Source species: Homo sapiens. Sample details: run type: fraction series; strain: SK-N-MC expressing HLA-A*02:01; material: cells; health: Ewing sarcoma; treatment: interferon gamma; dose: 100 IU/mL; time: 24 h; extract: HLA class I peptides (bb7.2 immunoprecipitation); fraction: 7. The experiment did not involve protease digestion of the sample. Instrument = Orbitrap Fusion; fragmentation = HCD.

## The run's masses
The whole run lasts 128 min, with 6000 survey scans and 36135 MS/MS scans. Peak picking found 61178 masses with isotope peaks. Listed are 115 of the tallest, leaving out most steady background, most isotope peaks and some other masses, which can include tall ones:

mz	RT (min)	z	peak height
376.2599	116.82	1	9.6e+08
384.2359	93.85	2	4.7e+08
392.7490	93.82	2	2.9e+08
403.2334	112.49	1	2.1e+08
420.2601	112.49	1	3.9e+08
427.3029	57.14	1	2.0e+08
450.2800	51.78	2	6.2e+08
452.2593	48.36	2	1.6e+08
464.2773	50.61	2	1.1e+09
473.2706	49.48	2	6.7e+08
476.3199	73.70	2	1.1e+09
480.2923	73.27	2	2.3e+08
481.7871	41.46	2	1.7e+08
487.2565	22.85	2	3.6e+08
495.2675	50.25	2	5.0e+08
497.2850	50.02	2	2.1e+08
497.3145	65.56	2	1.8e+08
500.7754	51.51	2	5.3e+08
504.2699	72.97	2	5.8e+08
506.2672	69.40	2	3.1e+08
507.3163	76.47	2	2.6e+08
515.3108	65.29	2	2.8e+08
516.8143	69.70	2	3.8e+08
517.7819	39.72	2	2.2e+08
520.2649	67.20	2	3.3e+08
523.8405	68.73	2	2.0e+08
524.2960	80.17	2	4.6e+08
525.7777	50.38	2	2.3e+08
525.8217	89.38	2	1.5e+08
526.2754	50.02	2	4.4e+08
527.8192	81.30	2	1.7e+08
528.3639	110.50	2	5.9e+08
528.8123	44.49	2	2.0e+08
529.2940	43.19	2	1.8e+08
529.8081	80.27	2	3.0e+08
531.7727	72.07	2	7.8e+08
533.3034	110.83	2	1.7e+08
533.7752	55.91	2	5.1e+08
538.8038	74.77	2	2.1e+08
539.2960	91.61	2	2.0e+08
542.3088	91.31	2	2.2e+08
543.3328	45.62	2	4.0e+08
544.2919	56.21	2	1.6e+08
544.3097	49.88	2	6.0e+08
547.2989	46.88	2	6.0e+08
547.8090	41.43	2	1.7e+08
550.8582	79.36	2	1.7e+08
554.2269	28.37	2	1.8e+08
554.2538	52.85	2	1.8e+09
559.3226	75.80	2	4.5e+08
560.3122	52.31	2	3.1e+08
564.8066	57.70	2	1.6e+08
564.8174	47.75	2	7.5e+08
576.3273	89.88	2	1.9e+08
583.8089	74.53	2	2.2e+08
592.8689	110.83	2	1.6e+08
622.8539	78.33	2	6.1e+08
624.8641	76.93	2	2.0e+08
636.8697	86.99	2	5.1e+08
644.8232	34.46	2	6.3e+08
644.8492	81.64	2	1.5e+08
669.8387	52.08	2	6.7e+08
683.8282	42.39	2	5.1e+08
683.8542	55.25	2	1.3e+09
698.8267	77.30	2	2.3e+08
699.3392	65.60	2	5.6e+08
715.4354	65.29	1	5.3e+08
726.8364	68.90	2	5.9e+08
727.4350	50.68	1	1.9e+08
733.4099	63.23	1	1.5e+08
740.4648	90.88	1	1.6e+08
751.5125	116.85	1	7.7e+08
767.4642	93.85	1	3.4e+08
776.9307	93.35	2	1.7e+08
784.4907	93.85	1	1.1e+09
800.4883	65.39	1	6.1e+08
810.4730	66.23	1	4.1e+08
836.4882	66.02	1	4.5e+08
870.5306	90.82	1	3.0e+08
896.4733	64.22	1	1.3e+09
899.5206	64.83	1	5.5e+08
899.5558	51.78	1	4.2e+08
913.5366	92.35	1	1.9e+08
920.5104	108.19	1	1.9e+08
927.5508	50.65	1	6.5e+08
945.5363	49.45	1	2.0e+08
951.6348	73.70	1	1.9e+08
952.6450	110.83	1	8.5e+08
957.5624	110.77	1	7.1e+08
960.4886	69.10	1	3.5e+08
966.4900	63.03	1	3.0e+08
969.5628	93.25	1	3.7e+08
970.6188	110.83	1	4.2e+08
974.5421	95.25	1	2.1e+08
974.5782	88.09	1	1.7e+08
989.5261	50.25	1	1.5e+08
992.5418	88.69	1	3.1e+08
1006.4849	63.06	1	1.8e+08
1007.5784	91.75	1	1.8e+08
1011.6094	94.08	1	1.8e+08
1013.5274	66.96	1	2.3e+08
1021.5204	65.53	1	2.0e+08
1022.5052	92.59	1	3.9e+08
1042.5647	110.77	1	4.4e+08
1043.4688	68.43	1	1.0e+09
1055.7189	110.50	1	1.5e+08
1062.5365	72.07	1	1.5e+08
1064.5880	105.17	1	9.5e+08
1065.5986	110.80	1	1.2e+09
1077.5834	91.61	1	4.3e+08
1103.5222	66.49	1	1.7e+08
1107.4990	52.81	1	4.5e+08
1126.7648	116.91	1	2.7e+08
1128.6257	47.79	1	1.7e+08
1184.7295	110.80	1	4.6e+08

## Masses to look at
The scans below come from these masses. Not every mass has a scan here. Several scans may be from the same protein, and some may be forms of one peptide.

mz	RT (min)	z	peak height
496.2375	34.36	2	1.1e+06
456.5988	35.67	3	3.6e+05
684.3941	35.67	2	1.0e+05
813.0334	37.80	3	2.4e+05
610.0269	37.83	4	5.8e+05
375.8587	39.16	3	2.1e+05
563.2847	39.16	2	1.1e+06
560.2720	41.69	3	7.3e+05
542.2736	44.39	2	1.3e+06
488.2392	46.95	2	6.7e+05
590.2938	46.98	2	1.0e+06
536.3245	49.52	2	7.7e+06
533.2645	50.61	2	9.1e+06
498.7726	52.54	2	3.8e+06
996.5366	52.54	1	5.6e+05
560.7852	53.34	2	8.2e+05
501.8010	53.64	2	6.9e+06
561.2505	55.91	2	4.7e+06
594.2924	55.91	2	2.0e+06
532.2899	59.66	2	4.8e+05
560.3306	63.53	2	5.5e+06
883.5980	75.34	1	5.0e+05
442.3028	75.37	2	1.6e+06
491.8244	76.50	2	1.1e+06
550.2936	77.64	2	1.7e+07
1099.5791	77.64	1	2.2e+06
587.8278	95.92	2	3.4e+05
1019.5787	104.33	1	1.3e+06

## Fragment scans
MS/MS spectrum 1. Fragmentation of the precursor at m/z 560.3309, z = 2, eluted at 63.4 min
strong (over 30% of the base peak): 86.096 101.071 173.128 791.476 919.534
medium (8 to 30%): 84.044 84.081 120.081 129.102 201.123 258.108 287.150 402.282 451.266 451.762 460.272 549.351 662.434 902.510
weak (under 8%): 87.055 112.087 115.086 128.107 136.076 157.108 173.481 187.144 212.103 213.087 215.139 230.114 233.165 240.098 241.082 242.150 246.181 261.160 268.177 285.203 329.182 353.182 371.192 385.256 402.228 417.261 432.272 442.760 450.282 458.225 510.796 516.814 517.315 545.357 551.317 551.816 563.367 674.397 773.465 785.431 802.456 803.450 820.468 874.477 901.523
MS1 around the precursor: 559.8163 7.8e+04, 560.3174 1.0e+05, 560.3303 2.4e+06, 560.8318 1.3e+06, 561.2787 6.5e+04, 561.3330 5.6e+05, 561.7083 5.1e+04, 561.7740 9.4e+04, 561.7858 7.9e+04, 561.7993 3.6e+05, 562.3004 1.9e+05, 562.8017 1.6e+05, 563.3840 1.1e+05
Peak assignments: 246.181 = y2; 402.282 = y3; 549.351 = y4; 662.434 = y5; 791.476 = y6; 919.534 = y7; 460.272 = y7 2+; 516.814 = y8 2+; 201.123 = b2; 329.182 = b3; 458.225 = b4; 874.477 = b7; 385.256 = y3-NH3; 773.465 = y6-H2O; 901.523 = y7-H2O; 902.510 = y7-NH3; 451.266 = y7-H2O 2+; 451.762 = y7-NH3 2+; 173.128 = a2; 551.816 = p-NH3 2+; 230.114 = int(QE-CO); 233.165 = int(LF-CO); 240.098 = int(QE-H2O); 242.150 = int(LQ); 258.108 = int(QE); 261.160 = int(LF); 285.203 = int(RK); 353.182 = int(LQE-H2O); 371.192 = int(LQE); 417.261 = int(LFR); 432.272 = int(FRK); 545.357 = int(LFRK); 84.044 = immonium E-H2O; 84.081 = immonium K-NH3; 86.096 = immonium L/I; 101.071 = immonium Q; 112.087 = immonium R-NH3; 120.081 = immonium F; 517.315 = y8 2+ isotope
Candidate peptides:
1. SLQELFRKV 0.99

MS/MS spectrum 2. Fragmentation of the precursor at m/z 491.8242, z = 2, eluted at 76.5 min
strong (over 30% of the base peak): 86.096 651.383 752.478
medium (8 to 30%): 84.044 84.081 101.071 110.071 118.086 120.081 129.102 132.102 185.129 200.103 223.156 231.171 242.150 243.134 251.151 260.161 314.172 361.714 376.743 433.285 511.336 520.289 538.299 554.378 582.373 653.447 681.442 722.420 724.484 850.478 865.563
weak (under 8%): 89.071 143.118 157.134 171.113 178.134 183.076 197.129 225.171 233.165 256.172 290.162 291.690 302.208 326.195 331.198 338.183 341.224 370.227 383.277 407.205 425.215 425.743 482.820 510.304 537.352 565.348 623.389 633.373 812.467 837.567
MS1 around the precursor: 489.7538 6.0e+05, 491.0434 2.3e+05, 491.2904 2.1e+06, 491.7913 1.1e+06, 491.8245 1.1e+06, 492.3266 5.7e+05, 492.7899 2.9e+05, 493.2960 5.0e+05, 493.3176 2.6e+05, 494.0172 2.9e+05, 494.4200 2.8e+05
Peak assignments: 118.086 = y1; 231.171 = y2; 302.208 = y3; 383.277 = b3; 511.336 = b4; 256.172 = b4 2+; 582.373 = b5; 291.690 = b5 2+; 681.442 = b6; 341.224 = b6 2+; 752.478 = b7; 376.743 = b7 2+; 865.563 = b8; 433.285 = b8 2+; 565.348 = b5-NH3; 554.378 = a5; 653.447 = a6; 724.484 = a7; 837.567 = a8; 482.820 = p-H2O 2+; 143.118 = int(AV-CO); 157.134 = int(AL-CO); 171.113 = int(AV); 185.129 = int(AL); 200.103 = int(QA); 242.150 = int(LQ); 84.044 = immonium Q-NH3; 86.096 = immonium L/I; 101.071 = immonium Q
Candidate peptides:
1. RLLQAVALV 0.99
Likely interfering peptide: HLSSLIAQL/2 at m/z 491.29, with 132.102 = y1; 251.151 = b2; 260.161 = y2; 331.198 = y3; 338.183 = b3; 425.215 = b4; 538.299 = b5; 651.383 = b6; 722.420 = b7; 850.478 = b8

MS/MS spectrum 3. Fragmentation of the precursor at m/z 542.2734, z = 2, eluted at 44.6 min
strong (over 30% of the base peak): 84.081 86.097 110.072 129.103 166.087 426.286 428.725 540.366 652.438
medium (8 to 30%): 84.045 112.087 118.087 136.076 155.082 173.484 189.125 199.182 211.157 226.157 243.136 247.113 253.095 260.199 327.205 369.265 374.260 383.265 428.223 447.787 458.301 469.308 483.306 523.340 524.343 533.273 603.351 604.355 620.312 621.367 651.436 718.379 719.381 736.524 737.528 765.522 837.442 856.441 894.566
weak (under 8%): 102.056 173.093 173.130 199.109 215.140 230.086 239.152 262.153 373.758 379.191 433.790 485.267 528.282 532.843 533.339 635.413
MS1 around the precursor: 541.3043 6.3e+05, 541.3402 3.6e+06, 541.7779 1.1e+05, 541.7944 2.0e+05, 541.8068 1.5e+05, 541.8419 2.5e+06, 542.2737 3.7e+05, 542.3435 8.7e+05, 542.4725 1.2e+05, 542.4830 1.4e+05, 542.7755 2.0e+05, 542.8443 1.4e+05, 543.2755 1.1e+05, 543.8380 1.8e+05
Peak assignments: 260.199 = y2; 458.301 = y4; 621.367 = y5; 837.442 = y7; 247.113 = b2; 603.351 = y5-H2O; 718.379 = y6-H2O; 533.273 = p-H2O 2+; 327.205 = int(PTK); 84.081 = immonium K-NH3; 86.097 = immonium L/I; 136.076 = immonium Y
Candidate peptides:
1. VM[Oxidation]TDYPTKL 0.99
Likely interfering peptide: RVLGPKIEAV/2 at m/z 541.34, with 118.087 = y1; 189.125 = y2; 369.265 = b3; 426.286 = b4; 523.340 = b5; 651.436 = b6

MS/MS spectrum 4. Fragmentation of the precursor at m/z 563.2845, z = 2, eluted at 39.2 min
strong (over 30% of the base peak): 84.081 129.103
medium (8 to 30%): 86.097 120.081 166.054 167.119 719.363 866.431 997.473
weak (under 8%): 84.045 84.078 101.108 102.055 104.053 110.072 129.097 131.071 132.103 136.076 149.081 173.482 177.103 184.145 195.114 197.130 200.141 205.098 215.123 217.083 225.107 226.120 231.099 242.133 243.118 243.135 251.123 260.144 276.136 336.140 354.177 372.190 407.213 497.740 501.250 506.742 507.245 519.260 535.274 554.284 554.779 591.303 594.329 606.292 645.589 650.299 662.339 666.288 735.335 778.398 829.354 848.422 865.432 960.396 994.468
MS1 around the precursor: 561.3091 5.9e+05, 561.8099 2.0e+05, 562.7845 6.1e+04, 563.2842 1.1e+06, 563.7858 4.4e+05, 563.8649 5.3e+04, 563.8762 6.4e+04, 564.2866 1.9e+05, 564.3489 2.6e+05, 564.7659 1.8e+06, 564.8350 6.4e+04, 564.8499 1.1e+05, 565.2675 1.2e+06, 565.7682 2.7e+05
Peak assignments: 132.103 = y1; 591.303 = y5; 662.339 = y6; 719.363 = y7; 866.431 = y8; 997.473 = y9; 260.144 = b2; 407.213 = b3; 535.274 = b5; 778.398 = b7; 865.432 = b8; 994.468 = b9; 497.740 = b9 2+; 243.135 = y2-H2O; 848.422 = y8-H2O; 242.133 = b2-H2O; 243.118 = b2-NH3; 101.108 = a1; 554.284 = p-H2O 2+; 554.779 = p-NH3 2+; 276.136 = int(FGA); 336.140 = int(MFG); 372.190 = int(GAKD); 84.045 = immonium E-H2O; 84.081 = immonium K-NH3; 86.097 = immonium L/I; 102.055 = immonium E; 104.053 = immonium M; 120.081 = immonium F
Candidate peptides:
1. KMFGAKDSEL 0.99

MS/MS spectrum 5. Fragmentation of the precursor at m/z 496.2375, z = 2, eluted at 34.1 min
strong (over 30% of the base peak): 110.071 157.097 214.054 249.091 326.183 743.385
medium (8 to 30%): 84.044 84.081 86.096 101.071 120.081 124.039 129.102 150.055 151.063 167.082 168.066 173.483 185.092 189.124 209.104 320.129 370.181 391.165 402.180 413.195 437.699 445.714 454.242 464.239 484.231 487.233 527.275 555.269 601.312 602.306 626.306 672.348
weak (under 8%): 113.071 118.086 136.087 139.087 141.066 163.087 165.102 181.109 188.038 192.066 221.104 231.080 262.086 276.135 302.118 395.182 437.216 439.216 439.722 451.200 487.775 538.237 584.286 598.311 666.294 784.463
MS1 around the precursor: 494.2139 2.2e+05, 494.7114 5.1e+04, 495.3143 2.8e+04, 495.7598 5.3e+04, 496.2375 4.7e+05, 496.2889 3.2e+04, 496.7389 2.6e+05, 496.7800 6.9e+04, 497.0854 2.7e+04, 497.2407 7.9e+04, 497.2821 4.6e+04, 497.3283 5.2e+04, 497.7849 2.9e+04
Peak assignments: 118.086 = y1; 189.124 = y2; 326.183 = y3; 454.242 = y4; 601.312 = y5; 672.348 = y6; 743.385 = y7; 445.714 = y8 2+; 249.091 = b2; 320.129 = b3; 391.165 = b4; 538.237 = b5; 666.294 = b6; 402.180 = b7 2+; 437.699 = b8 2+; 437.216 = y4-NH3; 584.286 = y5-NH3; 185.092 = b2-CH4SO; 231.080 = b2-H2O; 302.118 = b3-H2O; 464.239 = p-CH4SO 2+; 487.233 = p-H2O 2+; 181.109 = int(HA-CO); 209.104 = int(HA); 276.135 = int(FQ); 413.195 = int(FQH); 484.231 = int(AFQH); 84.044 = immonium Q-NH3; 101.071 = immonium Q; 110.071 = immonium H; 120.081 = immonium F
Candidate peptides:
1. TM[Oxidation]AAFQHAV 0.99

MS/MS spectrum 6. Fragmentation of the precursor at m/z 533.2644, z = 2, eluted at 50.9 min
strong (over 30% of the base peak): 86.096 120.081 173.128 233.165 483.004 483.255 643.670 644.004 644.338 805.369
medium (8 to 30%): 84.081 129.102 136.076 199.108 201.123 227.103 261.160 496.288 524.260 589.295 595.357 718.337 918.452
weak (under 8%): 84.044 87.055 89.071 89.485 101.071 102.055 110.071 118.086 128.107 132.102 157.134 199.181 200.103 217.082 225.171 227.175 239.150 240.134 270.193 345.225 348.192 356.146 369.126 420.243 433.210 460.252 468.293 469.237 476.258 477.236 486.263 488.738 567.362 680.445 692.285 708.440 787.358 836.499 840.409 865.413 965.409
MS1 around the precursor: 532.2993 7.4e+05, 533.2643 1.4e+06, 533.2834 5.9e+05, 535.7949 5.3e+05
Peak assignments: 132.102 = y1; 345.225 = y3; 460.252 = y4; 589.295 = y5; 718.337 = y6; 805.369 = y7; 918.452 = y8; 261.160 = b2; 348.192 = b3; 477.236 = b4; 787.358 = y7-H2O; 233.165 = a2; 524.260 = p-H2O 2+; 84.044 = immonium E-H2O; 86.096 = immonium L/I; 102.055 = immonium E; 120.081 = immonium F
Candidate peptides:
1. FLSEEDRGL 0.99

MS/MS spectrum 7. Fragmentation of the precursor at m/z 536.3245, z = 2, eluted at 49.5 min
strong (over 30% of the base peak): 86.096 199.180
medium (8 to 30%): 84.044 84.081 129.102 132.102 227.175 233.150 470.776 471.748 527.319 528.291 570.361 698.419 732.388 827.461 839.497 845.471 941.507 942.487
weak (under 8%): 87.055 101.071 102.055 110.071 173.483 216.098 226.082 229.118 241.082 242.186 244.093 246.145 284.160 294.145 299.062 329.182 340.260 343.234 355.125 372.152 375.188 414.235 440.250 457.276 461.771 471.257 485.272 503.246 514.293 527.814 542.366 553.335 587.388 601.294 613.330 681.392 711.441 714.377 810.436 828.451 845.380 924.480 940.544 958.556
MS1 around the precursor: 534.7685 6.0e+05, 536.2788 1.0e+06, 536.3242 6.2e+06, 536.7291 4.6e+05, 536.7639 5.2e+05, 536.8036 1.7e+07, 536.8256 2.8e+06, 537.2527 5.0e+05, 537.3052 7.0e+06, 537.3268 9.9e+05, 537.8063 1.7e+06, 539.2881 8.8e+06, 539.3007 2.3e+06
Peak assignments: 132.102 = y1; 233.150 = y2; 732.388 = y6; 845.471 = y7; 958.556 = y8; 227.175 = b2; 340.260 = b3; 711.441 = b6; 839.497 = b7; 940.544 = b8; 470.776 = b8 2+; 714.377 = y6-H2O; 827.461 = y7-H2O; 828.451 = y7-NH3; 414.235 = y7-H2O 2+; 461.771 = b8-H2O 2+; 199.180 = a2; 527.319 = p-H2O 2+; 527.814 = p-NH3 2+; 216.098 = int(QD-CO); 244.093 = int(QD); 372.152 = int(QDQ); 485.272 = int(IKQD); 84.044 = immonium Q-NH3; 84.081 = immonium K-NH3; 86.096 = immonium L/I; 101.071 = immonium Q
Candidate peptides:
1. ILIKQDQTL 0.99
Likely interfering peptide: KLTNLQENL/2 at m/z 536.80, with 242.186 = b2; 246.145 = y2; 343.234 = b3; 375.188 = y3; 457.276 = b4; 503.246 = y4; 570.361 = b5; 698.419 = b6; 941.507 = b8

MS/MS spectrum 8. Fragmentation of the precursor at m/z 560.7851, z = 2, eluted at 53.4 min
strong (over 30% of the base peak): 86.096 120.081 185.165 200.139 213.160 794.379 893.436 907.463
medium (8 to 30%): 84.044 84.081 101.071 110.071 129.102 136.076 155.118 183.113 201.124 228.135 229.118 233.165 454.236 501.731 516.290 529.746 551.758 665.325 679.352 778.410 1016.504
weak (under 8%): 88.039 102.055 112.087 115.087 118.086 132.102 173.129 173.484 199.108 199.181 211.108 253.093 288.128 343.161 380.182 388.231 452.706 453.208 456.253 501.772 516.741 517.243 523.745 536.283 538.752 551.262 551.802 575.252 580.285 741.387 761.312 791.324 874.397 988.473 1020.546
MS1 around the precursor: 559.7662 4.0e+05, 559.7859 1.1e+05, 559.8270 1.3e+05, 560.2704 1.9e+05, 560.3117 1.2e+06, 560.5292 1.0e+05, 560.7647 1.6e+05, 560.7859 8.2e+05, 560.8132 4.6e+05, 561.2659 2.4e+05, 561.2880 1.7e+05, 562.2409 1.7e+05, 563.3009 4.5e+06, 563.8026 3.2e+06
Peak assignments: 380.182 = y3; 536.283 = y4; 665.325 = y5; 778.410 = y6; 893.436 = y7; 228.135 = b2; 343.161 = b3; 741.387 = b6; 211.108 = b2-NH3; 200.139 = a2; 84.044 = immonium E-H2O; 86.096 = immonium L/I; 88.039 = immonium D; 102.055 = immonium E; 112.087 = immonium R-NH3; 136.076 = immonium Y
Candidate peptides:
1. NLDIERPTY 0.95
Likely interfering peptide: VLIDYQRNV/2 at m/z 560.31, with 118.086 = y1; 213.160 = b2; 388.231 = y3; 516.290 = y4; 679.352 = y5; 794.379 = y6; 907.463 = y7; 1020.546 = y8

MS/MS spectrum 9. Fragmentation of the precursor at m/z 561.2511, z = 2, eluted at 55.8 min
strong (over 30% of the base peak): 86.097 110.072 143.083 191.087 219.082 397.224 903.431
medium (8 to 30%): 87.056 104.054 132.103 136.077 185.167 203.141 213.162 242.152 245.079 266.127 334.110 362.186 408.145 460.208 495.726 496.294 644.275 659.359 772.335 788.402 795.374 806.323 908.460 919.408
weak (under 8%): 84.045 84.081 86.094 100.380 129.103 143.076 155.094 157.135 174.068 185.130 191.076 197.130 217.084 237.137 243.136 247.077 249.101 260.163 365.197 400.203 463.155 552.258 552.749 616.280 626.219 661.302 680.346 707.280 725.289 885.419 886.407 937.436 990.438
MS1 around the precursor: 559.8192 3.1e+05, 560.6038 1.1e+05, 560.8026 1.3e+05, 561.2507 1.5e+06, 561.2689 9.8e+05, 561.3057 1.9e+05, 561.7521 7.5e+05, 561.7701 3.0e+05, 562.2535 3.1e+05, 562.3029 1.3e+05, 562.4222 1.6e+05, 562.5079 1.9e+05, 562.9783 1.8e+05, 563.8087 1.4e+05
Peak assignments: 132.103 = y1; 260.163 = y2; 397.224 = y3; 496.294 = y4; 659.359 = y5; 788.402 = y6; 903.431 = y7; 219.082 = b2; 334.110 = b3; 463.155 = b4; 626.219 = b5; 725.289 = b6; 242.152 = y2-H2O; 243.136 = y2-NH3; 885.419 = y7-H2O; 886.407 = y7-NH3; 707.280 = b6-H2O; 191.087 = a2; 552.749 = p-NH3 2+; 217.084 = int(DE-CO); 237.137 = int(VH); 245.079 = int(DE); 247.077 = int(MD); 266.127 = int(HQ); 365.197 = int(VHQ); 400.203 = int(YVH); 408.145 = int(DEY); 84.045 = immonium E-H2O; 86.097 = immonium L/I; 104.054 = immonium M; 110.072 = immonium H; 136.077 = immonium Y
Candidate peptides:
1. SMDEYVHQI 0.99

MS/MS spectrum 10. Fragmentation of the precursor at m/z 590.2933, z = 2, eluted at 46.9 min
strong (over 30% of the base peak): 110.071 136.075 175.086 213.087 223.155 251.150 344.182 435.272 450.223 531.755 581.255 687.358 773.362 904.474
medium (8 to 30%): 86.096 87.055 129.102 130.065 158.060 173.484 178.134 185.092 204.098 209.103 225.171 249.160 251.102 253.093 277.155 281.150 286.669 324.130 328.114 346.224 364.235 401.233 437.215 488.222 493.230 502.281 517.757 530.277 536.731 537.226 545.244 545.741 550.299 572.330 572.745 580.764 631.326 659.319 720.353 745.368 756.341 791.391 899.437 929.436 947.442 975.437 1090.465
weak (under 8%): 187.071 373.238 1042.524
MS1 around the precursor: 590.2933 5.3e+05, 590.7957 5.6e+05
Peak assignments: 281.150 = y2; 493.230 = y4; 929.436 = y8; 1042.524 = y9; 251.150 = b2; 364.235 = b3; 435.272 = b4; 572.330 = b5; 286.669 = b5 2+; 687.358 = b6; 344.182 = b6 2+; 899.437 = b8; 450.223 = b8 2+; 531.755 = b9 2+; 346.224 = b3-H2O; 223.155 = a2; 185.092 = int(DP-CO); 209.103 = int(AH); 213.087 = int(DP); 253.093 = int(HD); 324.130 = int(AHD); 328.114 = int(DPD); 437.215 = int(LAHD); 86.096 = immonium L/I; 110.071 = immonium H; 136.075 = immonium Y
Candidate peptides:
1. HLLAHDPDYV 0.99

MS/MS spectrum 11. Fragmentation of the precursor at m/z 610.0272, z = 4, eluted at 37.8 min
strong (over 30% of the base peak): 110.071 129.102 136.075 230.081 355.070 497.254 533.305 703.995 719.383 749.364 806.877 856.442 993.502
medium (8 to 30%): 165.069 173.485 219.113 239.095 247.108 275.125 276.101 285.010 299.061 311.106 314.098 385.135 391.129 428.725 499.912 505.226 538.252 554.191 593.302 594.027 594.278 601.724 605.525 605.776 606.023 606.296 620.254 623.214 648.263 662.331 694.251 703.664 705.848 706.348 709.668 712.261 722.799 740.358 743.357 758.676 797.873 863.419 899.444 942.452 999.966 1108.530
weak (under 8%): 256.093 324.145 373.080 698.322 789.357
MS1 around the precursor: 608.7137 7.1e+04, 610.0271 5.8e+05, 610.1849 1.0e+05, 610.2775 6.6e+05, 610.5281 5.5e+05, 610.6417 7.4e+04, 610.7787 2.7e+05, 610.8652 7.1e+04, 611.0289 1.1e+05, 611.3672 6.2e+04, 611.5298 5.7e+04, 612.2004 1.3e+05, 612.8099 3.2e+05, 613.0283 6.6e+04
Peak assignments: 533.305 = y5; 719.383 = y6; 856.442 = y7; 428.725 = y7 2+; 993.502 = y8; 497.254 = y8 2+; 1108.530 = y9; 662.331 = y11 2+; 705.848 = y12 2+; 749.364 = y13 2+; 499.912 = y13 3+; 806.877 = y14 2+; 538.252 = y14 3+; 863.419 = y15 2+; 942.452 = y17 2+; 999.966 = y18 2+; 709.668 = y19 3+; 758.676 = y20 3+; 311.106 = b2; 554.191 = b4; 712.261 = b6; 722.799 = b13 2+; 740.358 = y13-H2O 2+; 797.873 = y14-H2O 2+; 247.108 = b2-CH4SO; 623.214 = b5-H2O; 648.263 = b6-CH4SO; 694.251 = b6-H2O; 594.027 = p-CH4SO 4+; 605.525 = p-H2O 4+; 275.125 = int(HH); 276.101 = int(M[Oxidation]Q); 324.145 = int(HW); 391.129 = int(M[Oxidation]QD); 110.071 = immonium H; 136.075 = immonium Y; 594.278 = p-CH4SO 4+ isotope; 605.776 = p-H2O 4+ isotope; 606.023 = p-H2O 4+ 2nd isotope; 706.348 = y12 2+ isotope
Candidate peptides:
1. YM[Oxidation]QDSAIDSSSKDHHWSRGTL 0.99

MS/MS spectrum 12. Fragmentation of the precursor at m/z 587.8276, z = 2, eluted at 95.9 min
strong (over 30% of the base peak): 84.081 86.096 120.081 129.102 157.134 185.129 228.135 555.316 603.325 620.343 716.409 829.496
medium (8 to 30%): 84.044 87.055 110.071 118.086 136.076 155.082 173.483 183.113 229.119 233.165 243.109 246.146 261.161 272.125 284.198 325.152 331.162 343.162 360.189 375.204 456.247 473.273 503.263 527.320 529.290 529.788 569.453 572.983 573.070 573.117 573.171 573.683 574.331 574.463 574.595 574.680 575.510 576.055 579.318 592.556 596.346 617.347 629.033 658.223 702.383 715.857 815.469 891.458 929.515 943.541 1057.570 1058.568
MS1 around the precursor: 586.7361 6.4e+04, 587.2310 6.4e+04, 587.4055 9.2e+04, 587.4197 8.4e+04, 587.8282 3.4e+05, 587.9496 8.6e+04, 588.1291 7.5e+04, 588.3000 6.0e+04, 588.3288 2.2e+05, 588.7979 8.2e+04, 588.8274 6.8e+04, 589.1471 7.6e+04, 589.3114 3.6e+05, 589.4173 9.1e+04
Peak assignments: 118.086 = y1; 246.146 = y2; 360.189 = y3; 473.273 = y4; 620.343 = y5; 891.458 = y8; 185.129 = b2; 284.198 = b3; 456.247 = b5; 555.316 = b6; 702.383 = b7; 815.469 = b8; 929.515 = b9; 1057.570 = b10; 228.135 = y2-H2O; 229.119 = y2-NH3; 343.162 = y3-NH3; 157.134 = a2; 527.320 = a6; 579.318 = p-NH3 2+; 233.165 = int(FL-CO); 243.109 = int(NQ); 261.161 = int(FL); 272.125 = int(VDG); 375.204 = int(FLN); 503.263 = int(FLNQ); 84.044 = immonium Q-NH3; 86.096 = immonium L/I; 87.055 = immonium N; 120.081 = immonium F; 1058.568 = b10 isotope
Candidate peptides:
1. ALVDGVFLNQV 0.99

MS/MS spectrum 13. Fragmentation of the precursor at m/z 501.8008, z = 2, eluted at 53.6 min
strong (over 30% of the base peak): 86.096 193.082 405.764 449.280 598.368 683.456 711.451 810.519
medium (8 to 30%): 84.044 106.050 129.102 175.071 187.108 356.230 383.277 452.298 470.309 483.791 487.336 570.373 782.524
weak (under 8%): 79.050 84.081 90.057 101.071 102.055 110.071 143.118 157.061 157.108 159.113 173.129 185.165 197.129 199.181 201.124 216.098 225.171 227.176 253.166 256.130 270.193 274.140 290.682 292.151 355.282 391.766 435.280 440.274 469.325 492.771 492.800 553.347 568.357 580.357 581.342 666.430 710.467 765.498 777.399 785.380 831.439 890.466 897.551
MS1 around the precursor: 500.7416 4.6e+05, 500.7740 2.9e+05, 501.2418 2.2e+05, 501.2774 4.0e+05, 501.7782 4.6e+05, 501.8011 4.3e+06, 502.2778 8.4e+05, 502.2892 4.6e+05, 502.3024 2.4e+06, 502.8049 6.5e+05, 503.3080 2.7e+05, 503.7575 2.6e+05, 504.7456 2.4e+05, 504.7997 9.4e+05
Peak assignments: 106.050 = y1; 193.082 = y2; 292.151 = y3; 270.193 = b2; 383.277 = b3; 470.309 = b4; 598.368 = b5; 711.451 = b6; 356.230 = b6 2+; 810.519 = b7; 405.764 = b7 2+; 897.551 = b8; 449.280 = b8 2+; 175.071 = y2-H2O; 274.140 = y3-H2O; 253.166 = b2-NH3; 452.298 = b4-H2O; 580.357 = b5-H2O; 581.342 = b5-NH3; 290.682 = b5-H2O 2+; 440.274 = b8-H2O 2+; 355.282 = a3; 570.373 = a5; 683.456 = a6; 782.524 = a7; 492.800 = p-H2O 2+; 159.113 = int(VS-CO); 173.129 = int(IS-CO); 187.108 = int(VS); 199.181 = int(LI-CO); 201.124 = int(IS); 216.098 = int(SQ); 227.176 = int(LI); 84.044 = immonium Q-NH3; 86.096 = immonium L/I; 101.071 = immonium Q
Candidate peptides:
1. RLISQIVSS 0.99

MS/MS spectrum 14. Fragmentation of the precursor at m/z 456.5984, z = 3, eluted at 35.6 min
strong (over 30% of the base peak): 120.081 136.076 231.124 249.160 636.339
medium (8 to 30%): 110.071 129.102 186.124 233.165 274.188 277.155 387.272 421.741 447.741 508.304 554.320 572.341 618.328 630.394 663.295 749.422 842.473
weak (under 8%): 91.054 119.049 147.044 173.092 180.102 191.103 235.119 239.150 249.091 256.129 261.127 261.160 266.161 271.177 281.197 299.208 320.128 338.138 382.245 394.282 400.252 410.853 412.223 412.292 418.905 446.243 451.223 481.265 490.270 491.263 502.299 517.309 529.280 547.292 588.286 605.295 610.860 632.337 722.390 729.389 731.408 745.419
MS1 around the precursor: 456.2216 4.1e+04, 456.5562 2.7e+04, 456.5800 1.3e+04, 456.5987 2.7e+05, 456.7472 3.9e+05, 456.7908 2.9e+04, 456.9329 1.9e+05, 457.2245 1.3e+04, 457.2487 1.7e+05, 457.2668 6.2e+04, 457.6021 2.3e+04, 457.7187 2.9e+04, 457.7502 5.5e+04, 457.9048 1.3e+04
Peak assignments: 387.272 = y3; 502.299 = y4; 630.394 = y5; 745.419 = y6; 842.473 = y7; 421.741 = y7 2+; 490.270 = y8 2+; 554.320 = y9 2+; 610.860 = y10 2+; 261.160 = b2; 491.263 = b8 2+; 271.177 = y2-NH3; 481.265 = y8-H2O 2+; 186.124 = b3-H2O 2+; 508.304 = b4-H2O; 233.165 = a2; 110.071 = immonium H; 120.081 = immonium F
Candidate peptides:
1. FLKHPDKDVRL 0.99
Likely interfering peptide: YLGKIM[Oxidation]TA/2 at m/z 456.75, with 191.103 = y2; 277.155 = b2; 338.138 = y3; 451.223 = y4; 636.339 = y6; 722.390 = b6; 749.422 = y7

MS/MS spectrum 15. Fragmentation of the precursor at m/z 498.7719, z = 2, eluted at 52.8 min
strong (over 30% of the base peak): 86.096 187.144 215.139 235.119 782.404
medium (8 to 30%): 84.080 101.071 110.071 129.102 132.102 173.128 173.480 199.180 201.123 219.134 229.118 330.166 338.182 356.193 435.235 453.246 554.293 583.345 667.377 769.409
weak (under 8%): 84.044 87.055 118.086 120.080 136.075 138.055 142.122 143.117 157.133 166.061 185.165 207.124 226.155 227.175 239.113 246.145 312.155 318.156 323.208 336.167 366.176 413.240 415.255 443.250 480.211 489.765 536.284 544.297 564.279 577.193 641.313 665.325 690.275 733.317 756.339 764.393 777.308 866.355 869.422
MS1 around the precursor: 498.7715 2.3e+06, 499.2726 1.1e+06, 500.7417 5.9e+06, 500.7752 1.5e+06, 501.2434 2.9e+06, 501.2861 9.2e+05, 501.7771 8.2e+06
Peak assignments: 118.086 = y1; 219.134 = y2; 356.193 = y3; 453.246 = y4; 554.293 = y5; 667.377 = y6; 782.404 = y7; 215.139 = b2; 330.166 = b3; 443.250 = b4; 544.297 = b5; 201.123 = y2-H2O; 338.182 = y3-H2O; 435.235 = y4-H2O; 536.284 = y5-H2O; 764.393 = y7-H2O; 312.155 = b3-H2O; 187.144 = a2; 415.255 = a4; 489.765 = p-H2O 2+; 207.124 = int(PH-CO); 229.118 = int(LD); 235.119 = int(PH); 239.113 = int(HT); 318.156 = int(TPH-H2O); 336.167 = int(TPH); 86.096 = immonium L/I; 110.071 = immonium H
Candidate peptides:
1. TLDITPHTV 0.99

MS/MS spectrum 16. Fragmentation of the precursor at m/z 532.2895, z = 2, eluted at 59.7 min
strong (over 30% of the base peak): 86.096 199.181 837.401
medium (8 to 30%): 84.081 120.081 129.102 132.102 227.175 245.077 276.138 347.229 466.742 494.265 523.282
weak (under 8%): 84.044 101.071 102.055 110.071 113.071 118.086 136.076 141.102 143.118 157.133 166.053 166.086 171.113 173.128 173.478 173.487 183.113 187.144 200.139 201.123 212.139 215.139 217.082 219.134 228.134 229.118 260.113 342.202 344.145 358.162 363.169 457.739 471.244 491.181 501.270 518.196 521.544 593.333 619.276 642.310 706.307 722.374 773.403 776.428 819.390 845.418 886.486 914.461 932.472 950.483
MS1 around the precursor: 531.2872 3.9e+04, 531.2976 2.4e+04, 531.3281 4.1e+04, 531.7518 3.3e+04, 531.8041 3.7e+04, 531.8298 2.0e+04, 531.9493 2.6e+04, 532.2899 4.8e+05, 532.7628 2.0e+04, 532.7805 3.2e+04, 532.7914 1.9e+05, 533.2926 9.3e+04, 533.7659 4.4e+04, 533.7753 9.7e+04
Peak assignments: 132.102 = y1; 219.134 = y2; 347.229 = y3; 494.265 = y4; 593.333 = y5; 722.374 = y6; 837.401 = y7; 950.483 = y8; 227.175 = b2; 342.202 = b3; 471.244 = b4; 932.472 = b8; 466.742 = b8 2+; 201.123 = y2-H2O; 773.403 = y7-CH4SO; 819.390 = y7-H2O; 886.486 = y8-CH4SO; 914.461 = b8-H2O; 457.739 = b8-H2O 2+; 199.181 = a2; 523.282 = p-H2O 2+; 217.082 = int(DE-CO); 229.118 = int(LD); 245.077 = int(DE); 276.138 = int(M[Oxidation]K); 344.145 = int(DEV); 358.162 = int(LDE); 363.169 = int(M[Oxidation]KS); 491.181 = int(DEVM[Oxidation]); 84.044 = immonium E-H2O; 84.081 = immonium K-NH3; 86.096 = immonium L/I; 102.055 = immonium E
Candidate peptides:
1. LLDEVM[Oxidation]KSL 0.99

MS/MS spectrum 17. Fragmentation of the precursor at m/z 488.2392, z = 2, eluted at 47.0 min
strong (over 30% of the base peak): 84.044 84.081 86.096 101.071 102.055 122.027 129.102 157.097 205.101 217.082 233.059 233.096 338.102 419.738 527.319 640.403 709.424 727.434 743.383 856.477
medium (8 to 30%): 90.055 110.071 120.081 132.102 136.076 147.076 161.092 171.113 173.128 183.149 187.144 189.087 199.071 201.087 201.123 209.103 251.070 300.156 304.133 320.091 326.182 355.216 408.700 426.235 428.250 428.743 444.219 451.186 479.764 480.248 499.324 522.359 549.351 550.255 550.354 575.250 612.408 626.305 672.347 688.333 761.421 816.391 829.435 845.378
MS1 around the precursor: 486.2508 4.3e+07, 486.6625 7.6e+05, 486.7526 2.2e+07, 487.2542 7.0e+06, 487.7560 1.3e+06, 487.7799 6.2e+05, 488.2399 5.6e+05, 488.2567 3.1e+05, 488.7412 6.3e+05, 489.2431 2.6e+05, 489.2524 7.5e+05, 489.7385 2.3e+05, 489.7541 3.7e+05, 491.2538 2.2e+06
Relative to scan 5, this peptide measures about 16.00 Da lighter. Shared peaks include that scan's y3, y6 and y7. Moved by the same mass: that scan's b2 to 233.096, b3 to 304.133.
Peak assignments: 326.182 = y3; 672.347 = y6; 743.383 = y7; 233.096 = b2; 304.133 = b3; 171.113 = y2-H2O; 205.101 = a2; 84.044 = immonium Q-NH3; 101.071 = immonium Q; 110.071 = immonium H; 120.081 = immonium F
Candidate peptides:
1. TMAAFQHAV 0.90

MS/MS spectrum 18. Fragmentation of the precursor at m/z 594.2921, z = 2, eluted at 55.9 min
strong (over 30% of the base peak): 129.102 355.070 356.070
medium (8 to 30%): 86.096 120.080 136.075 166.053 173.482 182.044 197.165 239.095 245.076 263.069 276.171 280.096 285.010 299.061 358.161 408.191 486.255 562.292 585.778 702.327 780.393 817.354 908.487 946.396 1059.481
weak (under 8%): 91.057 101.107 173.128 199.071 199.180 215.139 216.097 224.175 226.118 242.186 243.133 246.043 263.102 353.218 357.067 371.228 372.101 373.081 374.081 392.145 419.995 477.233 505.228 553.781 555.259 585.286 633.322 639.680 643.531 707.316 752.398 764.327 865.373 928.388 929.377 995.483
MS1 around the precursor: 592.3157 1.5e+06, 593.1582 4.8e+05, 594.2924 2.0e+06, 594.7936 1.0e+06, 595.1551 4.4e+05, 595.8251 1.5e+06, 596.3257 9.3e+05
Peak assignments: 166.053 = y1; 280.096 = y2; 408.191 = y3; 555.259 = y4; 702.327 = y5; 817.354 = y6; 946.396 = y7; 1059.481 = y8; 242.186 = b2; 371.228 = b3; 486.255 = b4; 633.322 = b5; 780.393 = b6; 908.487 = b7; 216.097 = y2-CH4SO; 263.069 = y2-NH3; 928.388 = y7-H2O; 929.377 = y7-NH3; 995.483 = y8-CH4SO; 224.175 = b2-H2O; 353.218 = b3-H2O; 101.107 = a1; 752.398 = a6; 562.292 = p-CH4SO 2+; 585.286 = p-H2O 2+; 585.778 = p-NH3 2+; 358.161 = int(LED); 392.145 = int(EDF); 505.228 = int(LEDF); 86.096 = immonium L/I; 120.080 = immonium F
Candidate peptides:
1. KLEDFFKNM[Oxidation] 0.99

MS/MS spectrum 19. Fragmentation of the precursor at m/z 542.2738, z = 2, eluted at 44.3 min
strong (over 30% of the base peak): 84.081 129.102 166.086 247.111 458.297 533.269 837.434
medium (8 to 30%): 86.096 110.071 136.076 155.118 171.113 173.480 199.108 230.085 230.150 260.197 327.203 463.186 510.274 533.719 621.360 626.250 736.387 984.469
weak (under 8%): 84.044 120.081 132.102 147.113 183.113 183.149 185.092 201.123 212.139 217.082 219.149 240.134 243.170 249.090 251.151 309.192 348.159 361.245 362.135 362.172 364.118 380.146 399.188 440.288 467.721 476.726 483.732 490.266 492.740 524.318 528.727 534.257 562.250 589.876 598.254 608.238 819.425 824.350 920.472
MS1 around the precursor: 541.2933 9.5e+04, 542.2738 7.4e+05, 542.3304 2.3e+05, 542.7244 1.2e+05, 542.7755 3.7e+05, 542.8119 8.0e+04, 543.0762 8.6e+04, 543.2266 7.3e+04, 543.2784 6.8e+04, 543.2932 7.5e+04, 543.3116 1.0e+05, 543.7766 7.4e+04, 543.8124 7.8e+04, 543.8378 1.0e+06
The same precursor as scan 3 and at about the same time. The peaks in common include scan 3's b2, y2, y4, y5 and y7.
Peak assignments: 132.102 = y1; 260.197 = y2; 361.245 = y3; 458.297 = y4; 621.360 = y5; 736.387 = y6; 837.434 = y7; 984.469 = y8; 492.740 = y8 2+; 247.111 = b2; 348.159 = b3; 463.186 = b4; 626.250 = b5; 824.350 = b7; 476.726 = b8 2+; 243.170 = y2-NH3; 440.288 = y4-H2O; 819.425 = y7-H2O; 920.472 = y8-CH4SO; 483.732 = y8-H2O 2+; 183.113 = b2-CH4SO; 399.188 = b4-CH4SO; 562.250 = b5-CH4SO; 608.238 = b5-H2O; 467.721 = b8-H2O 2+; 598.254 = a5; 510.274 = p-CH4SO 2+; 533.269 = p-H2O 2+; 171.113 = int(PT-CO); 199.108 = int(PT); 212.139 = int(TK-H2O); 217.082 = int(TD); 230.150 = int(TK); 249.090 = int(M[Oxidation]T); 309.192 = int(PTK-H2O); 327.203 = int(PTK); 362.135 = int(TDY-H2O); 362.172 = int(YPT); 364.118 = int(M[Oxidation]TD); 380.146 = int(TDY); 490.266 = int(YPTK); 84.081 = immonium K-NH3; 86.096 = immonium L/I; 136.076 = immonium Y
Candidate peptides:
1. VM[Oxidation]TDYPTKL 0.99

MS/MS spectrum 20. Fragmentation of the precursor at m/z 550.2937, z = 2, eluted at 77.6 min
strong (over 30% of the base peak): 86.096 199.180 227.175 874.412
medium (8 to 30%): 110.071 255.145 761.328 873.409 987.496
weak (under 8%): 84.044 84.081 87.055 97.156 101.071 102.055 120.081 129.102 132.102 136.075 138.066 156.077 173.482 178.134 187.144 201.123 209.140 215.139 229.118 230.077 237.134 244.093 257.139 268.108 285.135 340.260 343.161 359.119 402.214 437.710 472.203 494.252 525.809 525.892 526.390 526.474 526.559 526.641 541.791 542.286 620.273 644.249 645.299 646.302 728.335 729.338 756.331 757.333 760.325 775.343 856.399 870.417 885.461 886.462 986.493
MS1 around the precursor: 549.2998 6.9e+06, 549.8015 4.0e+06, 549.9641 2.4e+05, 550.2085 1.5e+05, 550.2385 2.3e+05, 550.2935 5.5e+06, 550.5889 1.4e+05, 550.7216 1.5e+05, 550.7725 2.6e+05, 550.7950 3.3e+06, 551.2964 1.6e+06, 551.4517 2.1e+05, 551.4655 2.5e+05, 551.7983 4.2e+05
Peak assignments: 255.145 = y2; 402.214 = y3; 645.299 = y5; 760.325 = y6; 873.409 = y7; 986.493 = y8; 227.175 = b2; 340.260 = b3; 237.134 = y2-H2O; 199.180 = a2; 201.123 = int(LD-CO); 229.118 = int(LD); 230.077 = int(DN); 244.093 = int(NE); 257.139 = int(FH-CO); 285.135 = int(FH); 343.161 = int(LDN); 359.119 = int(DNE); 472.203 = int(LDNE); 84.044 = immonium E-H2O; 86.096 = immonium L/I; 87.055 = immonium N; 102.055 = immonium E; 110.071 = immonium H; 120.081 = immonium F
Candidate peptides:
1. ILLDNEFHV 0.99

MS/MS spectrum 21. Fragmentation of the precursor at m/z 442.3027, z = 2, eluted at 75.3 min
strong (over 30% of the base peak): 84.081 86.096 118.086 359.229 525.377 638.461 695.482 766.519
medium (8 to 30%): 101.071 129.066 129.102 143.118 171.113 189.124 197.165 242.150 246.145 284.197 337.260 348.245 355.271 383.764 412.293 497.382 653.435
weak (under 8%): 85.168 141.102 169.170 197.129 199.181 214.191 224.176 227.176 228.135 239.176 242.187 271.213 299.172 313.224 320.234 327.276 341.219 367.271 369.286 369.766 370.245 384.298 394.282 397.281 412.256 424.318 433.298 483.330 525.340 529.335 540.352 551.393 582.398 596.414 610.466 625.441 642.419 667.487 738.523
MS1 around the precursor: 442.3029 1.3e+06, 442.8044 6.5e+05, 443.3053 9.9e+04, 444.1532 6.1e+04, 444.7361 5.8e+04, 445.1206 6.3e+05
Peak assignments: 118.086 = y1; 189.124 = y2; 246.145 = y3; 359.229 = y4; 529.335 = y6; 642.419 = y7; 242.187 = b2; 355.271 = b3; 412.293 = b4; 525.377 = b5; 638.461 = b6; 695.482 = b7; 348.245 = b7 2+; 766.519 = b8; 383.764 = b8 2+; 171.113 = y2-H2O; 228.135 = y3-H2O; 341.219 = y4-H2O; 224.176 = b2-H2O; 337.260 = b3-H2O; 394.282 = b4-H2O; 214.191 = a2; 327.276 = a3; 384.298 = a4; 497.382 = a5; 610.466 = a6; 667.487 = a7; 738.523 = a8; 433.298 = p-H2O 2+; 101.071 = int(GA-CO); 129.066 = int(GA); 199.181 = int(LI-CO); 227.176 = int(LI); 242.150 = int(IGA); 284.197 = int(LIG); 397.281 = int(LIGI); 84.081 = immonium K-NH3; 86.096 = immonium L/I
Candidate peptides:
1. KLIGIIGAV 0.99

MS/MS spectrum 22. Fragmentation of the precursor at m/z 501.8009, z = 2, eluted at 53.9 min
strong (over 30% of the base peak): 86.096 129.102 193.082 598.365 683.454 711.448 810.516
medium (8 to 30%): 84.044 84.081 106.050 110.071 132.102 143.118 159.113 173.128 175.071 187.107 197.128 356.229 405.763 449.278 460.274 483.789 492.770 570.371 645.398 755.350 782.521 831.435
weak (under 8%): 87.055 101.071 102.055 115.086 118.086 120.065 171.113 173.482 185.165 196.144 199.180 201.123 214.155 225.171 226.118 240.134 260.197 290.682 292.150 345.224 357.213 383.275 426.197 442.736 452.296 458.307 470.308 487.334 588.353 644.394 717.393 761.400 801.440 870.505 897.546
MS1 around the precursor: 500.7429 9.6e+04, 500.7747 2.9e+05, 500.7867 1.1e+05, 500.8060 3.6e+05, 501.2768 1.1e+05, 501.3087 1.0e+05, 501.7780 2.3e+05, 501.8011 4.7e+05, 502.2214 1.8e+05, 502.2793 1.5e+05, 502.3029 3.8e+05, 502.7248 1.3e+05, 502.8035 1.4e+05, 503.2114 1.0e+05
The same precursor as scan 13 and at about the same time. Recurring here: that scan's b6 2+, b7, b7 2+, b8, b8 2+, y1, y2 and y3.
Peak assignments: 106.050 = y1; 193.082 = y2; 292.150 = y3; 383.275 = b3; 470.308 = b4; 598.365 = b5; 711.448 = b6; 356.229 = b6 2+; 810.516 = b7; 405.763 = b7 2+; 897.546 = b8; 449.278 = b8 2+; 175.071 = y2-H2O; 452.296 = b4-H2O; 290.682 = b5-H2O 2+; 570.371 = a5; 683.454 = a6; 782.521 = a7; 159.113 = int(VS-CO); 173.128 = int(IS-CO); 187.107 = int(VS); 201.123 = int(IS); 84.044 = immonium Q-NH3; 86.096 = immonium L/I; 101.071 = immonium Q
Candidate peptides:
1. RLISQIVSS 0.99

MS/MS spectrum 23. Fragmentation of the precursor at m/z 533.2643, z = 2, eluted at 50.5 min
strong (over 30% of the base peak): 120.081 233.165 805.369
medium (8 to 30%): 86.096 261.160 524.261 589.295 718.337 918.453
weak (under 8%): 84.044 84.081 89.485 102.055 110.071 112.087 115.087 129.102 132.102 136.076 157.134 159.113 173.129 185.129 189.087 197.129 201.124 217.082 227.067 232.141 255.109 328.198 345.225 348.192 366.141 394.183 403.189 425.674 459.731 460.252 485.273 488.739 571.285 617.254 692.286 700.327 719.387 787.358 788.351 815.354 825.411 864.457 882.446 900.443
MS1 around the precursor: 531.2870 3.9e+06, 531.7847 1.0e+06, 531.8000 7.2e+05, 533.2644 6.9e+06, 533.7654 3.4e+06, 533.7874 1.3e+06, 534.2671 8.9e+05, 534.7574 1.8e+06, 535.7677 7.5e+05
The same precursor as scan 6 and at about the same time. Shared peaks include that scan's b3, y1, y3, y4, y5, y6, y7 and y8.
Peak assignments: 132.102 = y1; 345.225 = y3; 460.252 = y4; 589.295 = y5; 718.337 = y6; 805.369 = y7; 403.189 = y7 2+; 918.453 = y8; 459.731 = y8 2+; 261.160 = b2; 348.192 = b3; 328.198 = y3-NH3; 571.285 = y5-H2O; 700.327 = y6-H2O; 787.358 = y7-H2O; 394.183 = y7-H2O 2+; 900.443 = y8-H2O; 233.165 = a2; 524.261 = p-H2O 2+; 173.129 = int(LS-CO); 189.087 = int(SE-CO); 201.124 = int(LS); 217.082 = int(SE); 84.044 = immonium E-H2O; 86.096 = immonium L/I; 102.055 = immonium E; 112.087 = immonium R-NH3; 120.081 = immonium F
Candidate peptides:
1. FLSEEDRGL 0.99

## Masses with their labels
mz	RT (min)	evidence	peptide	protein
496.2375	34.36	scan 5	TM[Oxidation]AAFQHAV	GDPD1
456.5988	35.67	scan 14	FLKHPDKDVRL	PDS5B
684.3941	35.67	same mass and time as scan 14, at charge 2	FLKHPDKDVRL	PDS5B
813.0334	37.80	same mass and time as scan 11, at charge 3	YM[Oxidation]QDSAIDSSSKDHHWSRGTL	PTPN13
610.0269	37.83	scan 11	YM[Oxidation]QDSAIDSSSKDHHWSRGTL	PTPN13
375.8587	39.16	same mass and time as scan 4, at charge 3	KMFGAKDSEL	PDS5B
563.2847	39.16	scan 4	KMFGAKDSEL	PDS5B
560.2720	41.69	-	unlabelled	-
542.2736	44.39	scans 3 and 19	VM[Oxidation]TDYPTKL	GDPD1
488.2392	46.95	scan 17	TMAAFQHAV	GDPD1
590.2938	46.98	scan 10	HLLAHDPDYV	PDS5B
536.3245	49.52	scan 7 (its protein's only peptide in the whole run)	ILIKQDQTL	KIF20A (rests on one peptide)
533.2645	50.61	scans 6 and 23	FLSEEDRGL	SNX6
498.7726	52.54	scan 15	TLDITPHTV	FANCD2
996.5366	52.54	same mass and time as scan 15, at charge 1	TLDITPHTV	FANCD2
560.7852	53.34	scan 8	NLDIERPTY	TUBA1B (or a close relative)
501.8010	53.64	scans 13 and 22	RLISQIVSS	TUBA1B (or a close relative)
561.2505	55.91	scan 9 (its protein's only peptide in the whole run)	SMDEYVHQI	DDX59 (rests on one peptide)
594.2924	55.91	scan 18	KLEDFFKNM[Oxidation]	SNX6
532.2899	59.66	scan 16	LLDEVM[Oxidation]KSL	CCDC88A
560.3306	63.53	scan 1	SLQELFRKV	PTPN13
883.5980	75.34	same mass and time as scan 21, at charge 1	KLIGIIGAV	FANCD2
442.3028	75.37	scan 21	KLIGIIGAV	FANCD2
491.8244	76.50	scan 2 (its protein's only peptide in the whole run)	RLLQAVALV	GALNT10 (rests on one peptide)
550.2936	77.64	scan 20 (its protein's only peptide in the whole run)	ILLDNEFHV	RIPK2 (rests on one peptide)
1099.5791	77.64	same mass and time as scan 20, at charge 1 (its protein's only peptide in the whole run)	ILLDNEFHV	RIPK2 (rests on one peptide)
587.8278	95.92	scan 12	ALVDGVFLNQV	CCDC88A
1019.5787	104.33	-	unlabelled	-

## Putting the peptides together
- Scans 1 and 11: 2 peptides of Tyrosine-protein phosphatase non-receptor type 13 (PTPN13, Q12923). These scans cover residues 31-39 and 1205-1225 of its 2485 residues.
- Scans 3, 5, 17 and 19: 2 peptides of Lysophospholipase D GDPD1 (GDPD1, Q8N9F7). These scans cover residues 56-64 and 297-305 of its 314 residues.
- Scans 4, 10 and 14: 3 peptides of Sister chromatid cohesion protein PDS5 homolog B (PDS5B, Q9NTI5). These scans cover residues 68-78, 298-307 and 997-1006 of its 1447 residues.
- Scans 6, 18 and 23: 2 peptides of Sorting nexin-6 (SNX6, Q9UNH7). These scans cover residues 11-19 and 183-191 of its 406 residues.
- Scans 8, 13 and 22: 2 peptides of Tubulin alpha-1B chain (TUBA1B, P68363). These scans cover residues 216-224 and 229-237 of its 451 residues. Each could also come from a close relative.
- Scans 12 and 16: 2 peptides of Girdin (CCDC88A, Q3V6T2). These scans cover residues 41-51 and 1706-1714 of its 1871 residues.
- Scans 15 and 21: 2 peptides of Fanconi anemia group D2 protein (FANCD2, Q9BXW9). These scans cover residues 571-579 and 847-855 of its 1451 residues.